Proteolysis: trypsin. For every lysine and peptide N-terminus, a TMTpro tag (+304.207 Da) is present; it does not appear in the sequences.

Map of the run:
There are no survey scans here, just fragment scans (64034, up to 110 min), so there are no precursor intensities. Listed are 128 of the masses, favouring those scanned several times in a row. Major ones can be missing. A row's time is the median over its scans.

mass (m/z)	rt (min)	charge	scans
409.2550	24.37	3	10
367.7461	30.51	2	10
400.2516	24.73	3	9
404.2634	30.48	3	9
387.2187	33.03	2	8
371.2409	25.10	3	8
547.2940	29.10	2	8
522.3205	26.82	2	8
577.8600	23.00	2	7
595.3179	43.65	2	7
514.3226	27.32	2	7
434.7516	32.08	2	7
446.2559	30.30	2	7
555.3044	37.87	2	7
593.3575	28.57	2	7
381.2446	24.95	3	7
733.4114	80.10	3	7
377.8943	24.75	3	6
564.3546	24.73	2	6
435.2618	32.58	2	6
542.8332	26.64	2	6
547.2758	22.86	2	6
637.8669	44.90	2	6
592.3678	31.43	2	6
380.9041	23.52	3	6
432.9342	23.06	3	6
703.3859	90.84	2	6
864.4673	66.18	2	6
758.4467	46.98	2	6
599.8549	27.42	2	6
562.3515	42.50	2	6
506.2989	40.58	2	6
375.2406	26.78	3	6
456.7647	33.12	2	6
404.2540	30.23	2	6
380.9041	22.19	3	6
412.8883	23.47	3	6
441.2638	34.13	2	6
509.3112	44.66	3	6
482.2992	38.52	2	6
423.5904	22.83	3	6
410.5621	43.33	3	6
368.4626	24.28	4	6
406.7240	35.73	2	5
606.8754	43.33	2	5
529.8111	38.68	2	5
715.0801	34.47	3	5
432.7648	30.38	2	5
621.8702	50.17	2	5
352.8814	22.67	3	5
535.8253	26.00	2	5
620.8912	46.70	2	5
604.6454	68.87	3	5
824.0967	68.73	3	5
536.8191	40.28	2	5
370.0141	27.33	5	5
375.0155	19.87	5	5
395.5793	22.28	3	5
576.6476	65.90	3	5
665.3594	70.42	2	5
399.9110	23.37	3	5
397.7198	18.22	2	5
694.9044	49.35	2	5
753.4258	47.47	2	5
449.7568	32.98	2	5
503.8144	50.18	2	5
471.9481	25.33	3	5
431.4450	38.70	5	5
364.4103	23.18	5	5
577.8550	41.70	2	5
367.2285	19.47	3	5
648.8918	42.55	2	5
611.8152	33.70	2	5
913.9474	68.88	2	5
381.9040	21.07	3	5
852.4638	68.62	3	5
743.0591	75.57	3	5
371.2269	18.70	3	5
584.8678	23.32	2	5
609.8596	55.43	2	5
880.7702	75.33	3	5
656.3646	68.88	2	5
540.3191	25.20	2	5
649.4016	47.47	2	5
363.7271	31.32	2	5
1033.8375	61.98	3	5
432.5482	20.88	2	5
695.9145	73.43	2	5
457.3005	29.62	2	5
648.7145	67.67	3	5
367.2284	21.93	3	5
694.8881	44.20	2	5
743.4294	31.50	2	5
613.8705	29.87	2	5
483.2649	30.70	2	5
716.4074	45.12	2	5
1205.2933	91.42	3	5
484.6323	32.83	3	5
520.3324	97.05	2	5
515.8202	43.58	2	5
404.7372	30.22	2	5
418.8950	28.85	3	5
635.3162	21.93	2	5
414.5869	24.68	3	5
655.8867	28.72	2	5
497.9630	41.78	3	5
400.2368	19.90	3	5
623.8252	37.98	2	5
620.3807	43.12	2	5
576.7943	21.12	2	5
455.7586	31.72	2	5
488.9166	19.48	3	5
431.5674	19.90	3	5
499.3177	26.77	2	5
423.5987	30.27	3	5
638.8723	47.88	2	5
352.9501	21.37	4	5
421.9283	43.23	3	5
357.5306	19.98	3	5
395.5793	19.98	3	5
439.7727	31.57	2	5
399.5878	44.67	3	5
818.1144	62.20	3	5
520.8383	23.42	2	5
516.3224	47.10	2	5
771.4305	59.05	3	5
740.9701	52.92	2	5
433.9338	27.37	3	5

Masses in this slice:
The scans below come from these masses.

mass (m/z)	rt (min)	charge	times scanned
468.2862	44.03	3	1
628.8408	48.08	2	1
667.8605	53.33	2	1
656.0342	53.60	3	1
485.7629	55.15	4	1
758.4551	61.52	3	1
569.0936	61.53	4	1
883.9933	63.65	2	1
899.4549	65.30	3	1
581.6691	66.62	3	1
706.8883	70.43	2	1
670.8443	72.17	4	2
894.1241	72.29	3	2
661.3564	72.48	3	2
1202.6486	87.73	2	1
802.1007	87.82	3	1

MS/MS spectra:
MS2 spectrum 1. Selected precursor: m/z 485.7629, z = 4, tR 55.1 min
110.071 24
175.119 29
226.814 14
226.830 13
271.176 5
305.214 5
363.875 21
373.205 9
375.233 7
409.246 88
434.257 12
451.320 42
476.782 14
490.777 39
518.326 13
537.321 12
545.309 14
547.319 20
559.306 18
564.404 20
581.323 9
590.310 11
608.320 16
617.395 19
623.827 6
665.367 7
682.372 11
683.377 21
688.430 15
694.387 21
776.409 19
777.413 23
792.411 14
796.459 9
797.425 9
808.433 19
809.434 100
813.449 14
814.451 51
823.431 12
Sequence: RAGLDYHEFTAVTR
Assignment confidence: 99%
Other candidates: -
Fragment matches:
110.071 24 imm. H
175.119 29 y1
226.814 14 ?
226.830 13 ?
271.176 5 ?
305.214 5 tag ion
363.875 21 ?
373.205 9 b7+++
375.233 7 y3
409.246 88 b5++
434.257 12 ?
451.320 42 ?
476.782 14 ?
490.777 39 b6++
518.326 13 ?
537.321 12 ?
545.309 14 ?
547.319 20 y5
559.306 18 b7++
564.404 20 ?
581.323 9 ?
590.310 11 ?
608.320 16 ?
617.395 19 ?
623.827 6 b8++
665.367 7 ?
682.372 11 ?
683.377 21 ?
688.430 15 ?
694.387 21 y6
776.409 19 ?
777.413 23 ?
792.411 14 ?
796.459 9 ?
797.425 9 ?
808.433 19 ?
809.434 100 ?
813.449 14 ?
814.451 51 ?
823.431 12 y7

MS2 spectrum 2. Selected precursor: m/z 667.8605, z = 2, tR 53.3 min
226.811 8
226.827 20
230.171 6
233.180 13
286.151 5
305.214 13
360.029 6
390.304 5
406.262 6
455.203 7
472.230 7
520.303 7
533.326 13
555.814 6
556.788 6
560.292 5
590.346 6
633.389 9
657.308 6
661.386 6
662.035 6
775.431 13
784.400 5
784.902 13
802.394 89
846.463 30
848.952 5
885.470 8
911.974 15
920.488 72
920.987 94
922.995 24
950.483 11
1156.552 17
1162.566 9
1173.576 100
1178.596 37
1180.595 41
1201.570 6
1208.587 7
Sequence: LDGANAWQR
Assignment confidence: 99%
Other candidates: -
Fragment matches:
226.811 8 ?
226.827 20 ?
230.171 6 ?
233.180 13 ?
286.151 5 y2-NH3
305.214 13 tag ion
360.029 6 ?
390.304 5 a1
406.262 6 ?
455.203 7 ?
472.230 7 y3-NH3
520.303 7 ?
533.326 13 b2
555.814 6 ?
556.788 6 ?
560.292 5 y4
590.346 6 b3
633.389 9 a4
657.308 6 y5-NH3
661.386 6 b4
662.035 6 ?
775.431 13 b5
784.400 5 ?
784.902 13 ?
802.394 89 y7
846.463 30 b6
848.952 5 ?
885.470 8 ?
911.974 15 ?
920.488 72 ?
920.987 94 ?
922.995 24 ?
950.483 11 ?
1156.552 17 ?
1162.566 9 ?
1173.576 100 ?
1178.596 37 ?
1180.595 41 ?
1201.570 6 ?
1208.587 7 ?

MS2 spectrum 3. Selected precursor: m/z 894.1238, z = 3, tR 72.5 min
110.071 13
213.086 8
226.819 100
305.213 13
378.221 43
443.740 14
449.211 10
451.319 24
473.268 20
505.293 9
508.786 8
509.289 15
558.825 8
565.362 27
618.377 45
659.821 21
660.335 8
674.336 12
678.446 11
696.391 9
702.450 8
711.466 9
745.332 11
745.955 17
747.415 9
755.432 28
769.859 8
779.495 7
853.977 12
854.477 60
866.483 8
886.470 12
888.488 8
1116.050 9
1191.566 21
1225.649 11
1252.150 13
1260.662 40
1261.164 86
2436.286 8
Sequence: EAIHMYGPDYGFDTTINK
Assignment confidence: 99%
Other candidates: -
Fragment matches:
110.071 13 imm. H
213.086 8 ?
226.819 100 ?
305.213 13 tag ion
378.221 43 b4++
443.740 14 b5++
449.211 10 ?
451.319 24 y1
473.268 20 ?
505.293 9 b2
508.786 8 ?
509.289 15 ?
558.825 8 ?
565.362 27 y2
618.377 45 b3
659.821 21 b9++
660.335 8 ?
674.336 12 ?
678.446 11 y3
696.391 9 ?
702.450 8 ?
711.466 9 ?
745.332 11 ?
745.955 17 ?
747.415 9 ?
755.432 28 b4
769.859 8 b11++
779.495 7 y4
853.977 12 ?
854.477 60 ?
866.483 8 ?
886.470 12 b5
888.488 8 ?
1116.050 9 ?
1191.566 21 ?
1225.649 11 ?
1252.150 13 ?
1260.662 40 ?
1261.164 86 ?
2436.286 8 ?

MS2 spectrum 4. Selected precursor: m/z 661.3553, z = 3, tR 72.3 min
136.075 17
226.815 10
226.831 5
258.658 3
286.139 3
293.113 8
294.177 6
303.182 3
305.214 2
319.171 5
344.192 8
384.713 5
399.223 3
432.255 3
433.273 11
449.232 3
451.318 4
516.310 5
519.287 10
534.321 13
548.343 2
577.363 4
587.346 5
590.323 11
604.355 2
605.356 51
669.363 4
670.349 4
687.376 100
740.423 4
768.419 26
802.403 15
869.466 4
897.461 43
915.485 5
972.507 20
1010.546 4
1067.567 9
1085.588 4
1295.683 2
Sequence: QTAYELGLDPASLSGR
Assignment confidence: 99%
Other candidates: -
Fragment matches:
136.075 17 imm. Y
226.815 10 ?
226.831 5 ?
258.658 3 ?
286.139 3 int GLD
293.113 8 int YE
294.177 6 ?
303.182 3 ?
305.214 2 tag ion
319.171 5 y3
344.192 8 y7++
384.713 5 ?
399.223 3 int LGLD
432.255 3 y4
433.273 11 b1
449.232 3 ?
451.318 4 ?
516.310 5 b2-H2O
519.287 10 y5
534.321 13 b2
548.343 2 ?
577.363 4 a3
587.346 5 b3-H2O
590.323 11 y6
604.355 2 ?
605.356 51 b3
669.363 4 y7-H2O
670.349 4 y7-NH3
687.376 100 y7
740.423 4 a4
768.419 26 b4
802.403 15 y8
869.466 4 a5
897.461 43 b5
915.485 5 y9
972.507 20 y10
1010.546 4 b6
1067.567 9 b7
1085.588 4 y11
1295.683 2 b9

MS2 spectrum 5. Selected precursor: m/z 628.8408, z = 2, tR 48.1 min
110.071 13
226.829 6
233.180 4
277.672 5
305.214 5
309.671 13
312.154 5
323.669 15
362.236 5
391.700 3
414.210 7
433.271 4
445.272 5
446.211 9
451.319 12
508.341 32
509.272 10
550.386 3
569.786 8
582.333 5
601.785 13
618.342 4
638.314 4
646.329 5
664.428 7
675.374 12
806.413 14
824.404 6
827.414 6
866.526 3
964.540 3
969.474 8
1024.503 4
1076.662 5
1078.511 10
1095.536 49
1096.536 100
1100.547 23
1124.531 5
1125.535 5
Sequence: QNAGMYLR
Assignment confidence: 90%
Other candidates: -
Fragment matches:
110.071 13 ?
226.829 6 ?
233.180 4 ?
277.672 5 ?
305.214 5 tag ion
309.671 13 ?
312.154 5 ?
323.669 15 ?
362.236 5 ?
391.700 3 ?
414.210 7 ?
433.271 4 b1
445.272 5 ?
446.211 9 ?
451.319 12 ?
508.341 32 ?
509.272 10 ?
550.386 3 ?
569.786 8 ?
582.333 5 ?
601.785 13 ?
618.342 4 ?
638.314 4 ?
646.329 5 ?
664.428 7 ?
675.374 12 b4
806.413 14 b5
824.404 6 y7
827.414 6 ?
866.526 3 ?
964.540 3 ?
969.474 8 b6
1024.503 4 ?
1076.662 5 ?
1078.511 10 ?
1095.536 49 ?
1096.536 100 ?
1100.547 23 ?
1124.531 5 ?
1125.535 5 ?

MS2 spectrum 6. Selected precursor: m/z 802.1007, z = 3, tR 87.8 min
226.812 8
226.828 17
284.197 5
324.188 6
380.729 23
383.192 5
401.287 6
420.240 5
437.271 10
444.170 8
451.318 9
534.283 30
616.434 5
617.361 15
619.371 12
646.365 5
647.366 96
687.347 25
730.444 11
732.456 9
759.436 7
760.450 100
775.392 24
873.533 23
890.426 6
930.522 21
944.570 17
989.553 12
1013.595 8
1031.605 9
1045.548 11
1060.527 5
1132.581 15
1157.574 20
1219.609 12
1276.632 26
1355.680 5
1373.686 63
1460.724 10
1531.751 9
Sequence: DNLLLASPGSSDEALSEILR
Assignment confidence: 99%
Other candidates: -
Fragment matches:
226.812 8 ?
226.828 17 ?
284.197 5 ?
324.188 6 ?
380.729 23 ?
383.192 5 ?
401.287 6 y3
420.240 5 b1
437.271 10 ?
444.170 8 int PGSSD
451.318 9 ?
534.283 30 b2
616.434 5 ?
617.361 15 y5
619.371 12 a3
646.365 5 ?
647.366 96 b3
687.347 25 y13++
730.444 11 y6
732.456 9 a4
759.436 7 ?
760.450 100 b4
775.392 24 ?
873.533 23 b5
890.426 6 ?
930.522 21 y8
944.570 17 b6
989.553 12 ?
1013.595 8 b7-H2O
1031.605 9 b7
1045.548 11 y9
1060.527 5 ?
1132.581 15 y10
1157.574 20 ?
1219.609 12 y11
1276.632 26 y12
1355.680 5 y13-H2O
1373.686 63 y13
1460.724 10 y14
1531.751 9 y15

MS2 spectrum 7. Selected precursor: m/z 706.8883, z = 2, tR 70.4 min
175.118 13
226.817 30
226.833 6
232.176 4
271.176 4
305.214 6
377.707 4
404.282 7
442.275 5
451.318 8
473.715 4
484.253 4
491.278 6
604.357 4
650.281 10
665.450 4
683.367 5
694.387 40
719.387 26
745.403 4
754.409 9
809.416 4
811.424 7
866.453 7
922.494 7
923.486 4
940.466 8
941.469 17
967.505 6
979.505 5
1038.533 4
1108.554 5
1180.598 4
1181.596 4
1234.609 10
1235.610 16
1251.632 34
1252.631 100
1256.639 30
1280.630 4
Sequence: GELDFTASLR
Assignment confidence: 99%
Other candidates: -
Fragment matches:
175.118 13 y1
226.817 30 ?
226.833 6 ?
232.176 4 ?
271.176 4 y2-NH3
305.214 6 tag ion
377.707 4 ?
404.282 7 ?
442.275 5 ?
451.318 8 ?
473.715 4 ?
484.253 4 ?
491.278 6 b2
604.357 4 b3
650.281 10 ?
665.450 4 ?
683.367 5 ?
694.387 40 y6
719.387 26 b4
745.403 4 ?
754.409 9 ?
809.416 4 y7
811.424 7 ?
866.453 7 b5
922.494 7 y8
923.486 4 ?
940.466 8 ?
941.469 17 ?
967.505 6 b6
979.505 5 ?
1038.533 4 b7
1108.554 5 ?
1180.598 4 ?
1181.596 4 ?
1234.609 10 ?
1235.610 16 ?
1251.632 34 ?
1252.631 100 ?
1256.639 30 ?
1280.630 4 ?

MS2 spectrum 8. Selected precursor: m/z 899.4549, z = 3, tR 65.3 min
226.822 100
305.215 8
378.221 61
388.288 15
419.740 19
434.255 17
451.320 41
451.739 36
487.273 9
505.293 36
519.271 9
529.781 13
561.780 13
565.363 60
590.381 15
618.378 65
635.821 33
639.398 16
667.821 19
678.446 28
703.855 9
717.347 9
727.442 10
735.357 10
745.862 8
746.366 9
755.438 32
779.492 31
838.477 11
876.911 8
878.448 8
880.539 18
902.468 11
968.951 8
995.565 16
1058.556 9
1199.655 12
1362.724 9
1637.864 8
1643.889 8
Relative to scan 3, this peptide measures about 15.99 Da heavier. Shared peaks include that scan's b2, b3, b4, b4++, y1, y2, y3 and y4. Moved by the same mass, divided by the ion's charge: that scan's b5 to 902.468, b5++ to 451.739, b9++ to 667.821.
Sequence: EAIHM[Oxidation]YGPDYGFDTTINK
Assignment confidence: 99%
Other candidates: -
Fragment matches:
226.822 100 ?
305.215 8 tag ion
378.221 61 b4++
388.288 15 ?
419.740 19 ?
434.255 17 b1
451.320 41 y1
451.739 36 b5++
487.273 9 ?
505.293 36 b2
519.271 9 ?
529.781 13 ?
561.780 13 b7++
565.363 60 y2
590.381 15 a3
618.378 65 b3
635.821 33 ?
639.398 16 ?
667.821 19 b9++
678.446 28 y3
703.855 9 ?
717.347 9 ?
727.442 10 a4
735.357 10 ?
745.862 8 ?
746.366 9 ?
755.438 32 b4
779.492 31 y4
838.477 11 b5-CH4SO
876.911 8 ?
878.448 8 ?
880.539 18 y5
902.468 11 b5
968.951 8 ?
995.565 16 y6
1058.556 9 b7-CH4SO
1199.655 12 y8
1362.724 9 y9
1637.864 8 ?
1643.889 8 ?

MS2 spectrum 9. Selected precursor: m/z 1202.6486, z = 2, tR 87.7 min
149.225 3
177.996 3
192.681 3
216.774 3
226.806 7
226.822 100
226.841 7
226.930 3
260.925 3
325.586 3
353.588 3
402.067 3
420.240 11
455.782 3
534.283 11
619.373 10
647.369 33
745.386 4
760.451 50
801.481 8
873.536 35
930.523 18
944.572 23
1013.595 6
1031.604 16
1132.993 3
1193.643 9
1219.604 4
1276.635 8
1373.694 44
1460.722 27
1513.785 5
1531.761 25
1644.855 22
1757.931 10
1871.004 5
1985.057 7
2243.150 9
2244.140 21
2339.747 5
The same neutral mass as scan 6, in a different charge state and at about the same time. The peaks in common include scan 6's b6, b7, y8, y11, y12, y13, y14 and y15.
Sequence: DNLLLASPGSSDEALSEILR
Assignment confidence: 99%
Other candidates: -
Fragment matches:
149.225 3 ?
177.996 3 ?
192.681 3 ?
216.774 3 ?
226.806 7 ?
226.822 100 ?
226.841 7 ?
226.930 3 ?
260.925 3 ?
325.586 3 ?
353.588 3 ?
402.067 3 ?
420.240 11 b1
455.782 3 ?
534.283 11 b2
619.373 10 a3
647.369 33 b3
745.386 4 ?
760.451 50 b4
801.481 8 y7
873.536 35 b5
930.523 18 y8
944.572 23 b6
1013.595 6 b7-H2O
1031.604 16 b7
1132.993 3 ?
1193.643 9 p-H2O++
1219.604 4 y11
1276.635 8 y12
1373.694 44 y13
1460.722 27 y14
1513.785 5 ?
1531.761 25 y15
1644.855 22 y16
1757.931 10 y17
1871.004 5 y18
1985.057 7 y19
2243.150 9 ?
2244.140 21 ?
2339.747 5 ?

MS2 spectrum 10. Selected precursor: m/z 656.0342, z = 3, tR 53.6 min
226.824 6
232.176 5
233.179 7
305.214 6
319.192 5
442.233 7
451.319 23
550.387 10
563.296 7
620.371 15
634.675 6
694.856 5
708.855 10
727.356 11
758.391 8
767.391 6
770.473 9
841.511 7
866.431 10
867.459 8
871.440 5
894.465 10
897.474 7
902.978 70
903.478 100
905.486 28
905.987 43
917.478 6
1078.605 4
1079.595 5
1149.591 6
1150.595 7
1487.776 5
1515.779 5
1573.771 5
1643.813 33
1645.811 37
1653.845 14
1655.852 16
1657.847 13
Sequence: GYSDRIEAGYVK
Assignment confidence: 99%
Other candidates: -
Fragment matches:
226.824 6 ?
232.176 5 ?
233.179 7 ?
305.214 6 tag ion
319.192 5 ?
442.233 7 b5++
451.319 23 y1
550.387 10 y2
563.296 7 b7++
620.371 15 y8++
634.675 6 ?
694.856 5 ?
708.855 10 b10++
727.356 11 b4
758.391 8 b11++
767.391 6 ?
770.473 9 y4
841.511 7 y5
866.431 10 b5-NH3
867.459 8 ?
871.440 5 ?
894.465 10 ?
897.474 7 ?
902.978 70 ?
903.478 100 ?
905.486 28 ?
905.987 43 ?
917.478 6 ?
1078.605 4 ?
1079.595 5 ?
1149.591 6 ?
1150.595 7 ?
1487.776 5 a11
1515.779 5 b11
1573.771 5 ?
1643.813 33 ?
1645.811 37 ?
1653.845 14 ?
1655.852 16 ?
1657.847 13 ?

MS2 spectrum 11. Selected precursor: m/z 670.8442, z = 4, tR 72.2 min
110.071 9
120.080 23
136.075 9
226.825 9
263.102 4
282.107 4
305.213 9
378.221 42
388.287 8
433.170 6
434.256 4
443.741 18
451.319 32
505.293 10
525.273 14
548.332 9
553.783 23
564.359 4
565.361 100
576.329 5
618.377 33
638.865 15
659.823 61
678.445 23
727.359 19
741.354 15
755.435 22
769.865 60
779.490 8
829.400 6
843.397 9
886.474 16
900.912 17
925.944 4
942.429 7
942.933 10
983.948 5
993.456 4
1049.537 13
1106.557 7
The same neutral mass as scan 3, at another charge and at about the same time. The peaks in common include that scan's b5, b5++, b9++, b11++, y1, y2, y3 and y4.
Sequence: EAIHMYGPDYGFDTTINK
Assignment confidence: 99%
Other candidates: -
Fragment matches:
110.071 9 imm. H
120.080 23 imm. F
136.075 9 imm. Y
226.825 9 ?
263.102 4 int FD
282.107 4 ?
305.213 9 tag ion
378.221 42 b4++
388.287 8 ?
433.170 6 int YGPD
434.256 4 b1
443.741 18 b5++
451.319 32 y1
505.293 10 b2
525.273 14 b6++
548.332 9 y2-NH3
553.783 23 b7++
564.359 4 ?
565.361 100 y2
576.329 5 ?
618.377 33 b3
638.865 15 ?
659.823 61 b9++
678.445 23 y3
727.359 19 ?
741.354 15 b10++
755.435 22 b4
769.865 60 b11++
779.490 8 y4
829.400 6 ?
843.397 9 b12++
886.474 16 b5
900.912 17 b13++
925.944 4 ?
942.429 7 b14-H2O++
942.933 10 b14-H2O++ 13C
983.948 5 ?
993.456 4 ?
1049.537 13 b6
1106.557 7 b7

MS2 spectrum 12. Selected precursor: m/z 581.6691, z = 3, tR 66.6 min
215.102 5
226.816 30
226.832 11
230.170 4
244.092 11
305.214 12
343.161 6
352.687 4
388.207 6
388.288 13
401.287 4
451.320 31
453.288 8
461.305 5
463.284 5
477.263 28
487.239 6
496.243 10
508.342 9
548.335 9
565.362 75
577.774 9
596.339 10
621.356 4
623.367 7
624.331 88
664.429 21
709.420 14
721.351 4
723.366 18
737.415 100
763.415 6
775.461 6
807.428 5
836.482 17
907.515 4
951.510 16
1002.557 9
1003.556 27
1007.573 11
Sequence: GDFIVN[Deamidated]QVNK
Assignment confidence: 98%
Other candidates: -
Fragment matches:
215.102 5 int VN[Deamidated]
226.816 30 ?
226.832 11 ?
230.170 4 ?
244.092 11 int N[Deamidated]Q
305.214 12 tag ion
343.161 6 int VN[Deamidated]Q
352.687 4 ?
388.207 6 ?
388.288 13 ?
401.287 4 ?
451.320 31 y1
453.288 8 ?
461.305 5 ?
463.284 5 ?
477.263 28 b2
487.239 6 ?
496.243 10 ?
508.342 9 ?
548.335 9 y2-NH3
565.362 75 y2
577.774 9 ?
596.339 10 a3
621.356 4 ?
623.367 7 ?
624.331 88 b3
664.429 21 y3
709.420 14 a4
721.351 4 ?
723.366 18 ?
737.415 100 b4
763.415 6 ?
775.461 6 y4-NH3
807.428 5 ?
836.482 17 b5
907.515 4 y5
951.510 16 b6
1002.557 9 ?
1003.556 27 ?
1007.573 11 ?

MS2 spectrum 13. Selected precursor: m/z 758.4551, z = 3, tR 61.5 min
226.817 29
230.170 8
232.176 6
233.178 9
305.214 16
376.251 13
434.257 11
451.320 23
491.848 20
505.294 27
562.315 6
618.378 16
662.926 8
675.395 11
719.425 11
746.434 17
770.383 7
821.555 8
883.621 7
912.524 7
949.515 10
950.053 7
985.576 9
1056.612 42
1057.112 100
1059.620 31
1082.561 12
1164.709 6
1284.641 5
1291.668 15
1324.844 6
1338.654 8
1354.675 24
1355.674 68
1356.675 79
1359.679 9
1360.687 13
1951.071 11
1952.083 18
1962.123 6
Sequence: AELTTEGGLDVKK
Assignment confidence: 99%
Other candidates: -
Fragment matches:
226.817 29 ?
230.170 8 ?
232.176 6 ?
233.178 9 ?
305.214 16 tag ion
376.251 13 b1
434.257 11 ?
451.320 23 y1
491.848 20 y3++
505.294 27 b2
562.315 6 ?
618.378 16 b3
662.926 8 y7++
675.395 11 ?
719.425 11 b4
746.434 17 ?
770.383 7 ?
821.555 8 ?
883.621 7 y2
912.524 7 ?
949.515 10 b6
950.053 7 ?
985.576 9 ?
1056.612 42 ?
1057.112 100 ?
1059.620 31 ?
1082.561 12 ?
1164.709 6 ?
1284.641 5 ?
1291.668 15 b10
1324.844 6 y7
1338.654 8 ?
1354.675 24 ?
1355.674 68 ?
1356.675 79 ?
1359.679 9 ?
1360.687 13 ?
1951.071 11 ?
1952.083 18 ?
1962.123 6 ?

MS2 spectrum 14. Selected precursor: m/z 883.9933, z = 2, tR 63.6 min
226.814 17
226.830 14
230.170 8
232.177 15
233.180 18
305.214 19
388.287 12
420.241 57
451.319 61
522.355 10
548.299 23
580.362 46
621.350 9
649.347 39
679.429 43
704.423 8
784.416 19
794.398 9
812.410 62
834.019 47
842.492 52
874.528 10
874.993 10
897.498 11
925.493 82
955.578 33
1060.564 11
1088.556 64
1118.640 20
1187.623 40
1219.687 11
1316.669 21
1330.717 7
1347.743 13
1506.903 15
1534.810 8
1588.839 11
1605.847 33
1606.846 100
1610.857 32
Sequence: DQTYLYVEK
Assignment confidence: 99%
Other candidates: -
Fragment matches:
226.814 17 ?
226.830 14 ?
230.170 8 ?
232.177 15 ?
233.180 18 ?
305.214 19 tag ion
388.287 12 ?
420.241 57 b1
451.319 61 y1
522.355 10 ?
548.299 23 b2
580.362 46 y2
621.350 9 a3
649.347 39 b3
679.429 43 y3
704.423 8 ?
784.416 19 a4
794.398 9 b4-H2O
812.410 62 b4
834.019 47 ?
842.492 52 y4
874.528 10 ?
874.993 10 p-H2O++
897.498 11 a5
925.493 82 b5
955.578 33 y5
1060.564 11 a6
1088.556 64 b6
1118.640 20 y6
1187.623 40 b7
1219.687 11 y7
1316.669 21 b8
1330.717 7 y8-NH3
1347.743 13 y8
1506.903 15 ?
1534.810 8 ?
1588.839 11 ?
1605.847 33 ?
1606.846 100 ?
1610.857 32 ?

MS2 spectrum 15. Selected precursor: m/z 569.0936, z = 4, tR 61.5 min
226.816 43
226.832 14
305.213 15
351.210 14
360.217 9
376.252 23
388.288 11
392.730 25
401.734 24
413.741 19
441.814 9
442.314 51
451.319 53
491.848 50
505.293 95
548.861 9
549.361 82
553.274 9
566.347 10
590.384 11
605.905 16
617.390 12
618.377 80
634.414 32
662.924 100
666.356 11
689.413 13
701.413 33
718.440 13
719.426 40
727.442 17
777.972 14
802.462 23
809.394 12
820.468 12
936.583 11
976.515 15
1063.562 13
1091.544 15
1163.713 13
The same neutral mass as scan 13, in a different charge state and at about the same time. Recurring here: that scan's b1, b2, b3, b4, y1, y3++ and y7++.
Sequence: AELTTEGGLDVKK
Assignment confidence: 99%
Other candidates: -
Fragment matches:
226.816 43 ?
226.832 14 ?
305.213 15 tag ion
351.210 14 ?
360.217 9 ?
376.252 23 b1
388.288 11 ?
392.730 25 ?
401.734 24 ?
413.741 19 ?
441.814 9 ?
442.314 51 y2++
451.319 53 y1
491.848 50 y3++
505.293 95 b2
548.861 9 ?
549.361 82 y4++
553.274 9 ?
566.347 10 ?
590.384 11 a3
605.905 16 y5++
617.390 12 ?
618.377 80 b3
634.414 32 y6++
662.924 100 y7++
666.356 11 ?
689.413 13 ?
701.413 33 b4-H2O
718.440 13 y8-H2O++
719.426 40 b4
727.442 17 y8++
777.972 14 y9++
802.462 23 b5-H2O
809.394 12 ?
820.468 12 b5
936.583 11 ?
976.515 15 ?
1063.562 13 b8
1091.544 15 ?
1163.713 13 ?
Likely also present: NVVPGDGVITGYGR, charge 3, m/z 569.98; its peaks: 553.274 [y5], 617.390 [b3], 666.356 [y6], 1091.544 [y11]

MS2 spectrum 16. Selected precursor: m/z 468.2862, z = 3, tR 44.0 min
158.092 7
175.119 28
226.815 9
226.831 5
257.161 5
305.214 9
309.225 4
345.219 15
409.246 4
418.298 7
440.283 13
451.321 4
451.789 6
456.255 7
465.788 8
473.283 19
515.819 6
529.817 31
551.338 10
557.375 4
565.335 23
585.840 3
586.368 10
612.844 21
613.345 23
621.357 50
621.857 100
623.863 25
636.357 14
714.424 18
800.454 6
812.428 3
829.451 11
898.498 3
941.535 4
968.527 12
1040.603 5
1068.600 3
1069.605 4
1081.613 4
Sequence: IRDQIQAVR
Assignment confidence: 99%
Other candidates: -
Fragment matches:
158.092 7 y1-NH3
175.119 28 y1
226.815 9 ?
226.831 5 ?
257.161 5 y2-NH3
305.214 9 tag ion
309.225 4 ?
345.219 15 ?
409.246 4 b4++
418.298 7 b1
440.283 13 ?
451.321 4 ?
451.789 6 ?
456.255 7 y4-NH3
465.788 8 b5++
473.283 19 y4
515.819 6 ?
529.817 31 b6++
551.338 10 ?
557.375 4 b2-NH3
565.335 23 b7++
585.840 3 ?
586.368 10 y5
612.844 21 ?
613.345 23 ?
621.357 50 ?
621.857 100 ?
623.863 25 ?
636.357 14 ?
714.424 18 y6
800.454 6 b4-NH3
812.428 3 y7-NH3
829.451 11 y7
898.498 3 ?
941.535 4 ?
968.527 12 y8-NH3
1040.603 5 ?
1068.600 3 ?
1069.605 4 ?
1081.613 4 ?

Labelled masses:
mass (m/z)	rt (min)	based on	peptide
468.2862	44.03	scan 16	IRDQIQAVR
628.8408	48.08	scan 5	QNAGMYLR
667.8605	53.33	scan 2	LDGANAWQR
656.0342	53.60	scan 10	GYSDRIEAGYVK
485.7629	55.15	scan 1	RAGLDYHEFTAVTR
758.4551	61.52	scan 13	AELTTEGGLDVKK
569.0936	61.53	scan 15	AELTTEGGLDVKK
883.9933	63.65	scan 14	DQTYLYVEK
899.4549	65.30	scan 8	EAIHM[Oxidation]YGPDYGFDTTINK
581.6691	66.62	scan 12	GDFIVN[Deamidated]QVNK
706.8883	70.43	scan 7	GELDFTASLR
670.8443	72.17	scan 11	EAIHMYGPDYGFDTTINK
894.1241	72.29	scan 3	EAIHMYGPDYGFDTTINK
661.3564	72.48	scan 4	QTAYELGLDPASLSGR
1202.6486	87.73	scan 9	DNLLLASPGSSDEALSEILR
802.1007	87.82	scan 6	DNLLLASPGSSDEALSEILR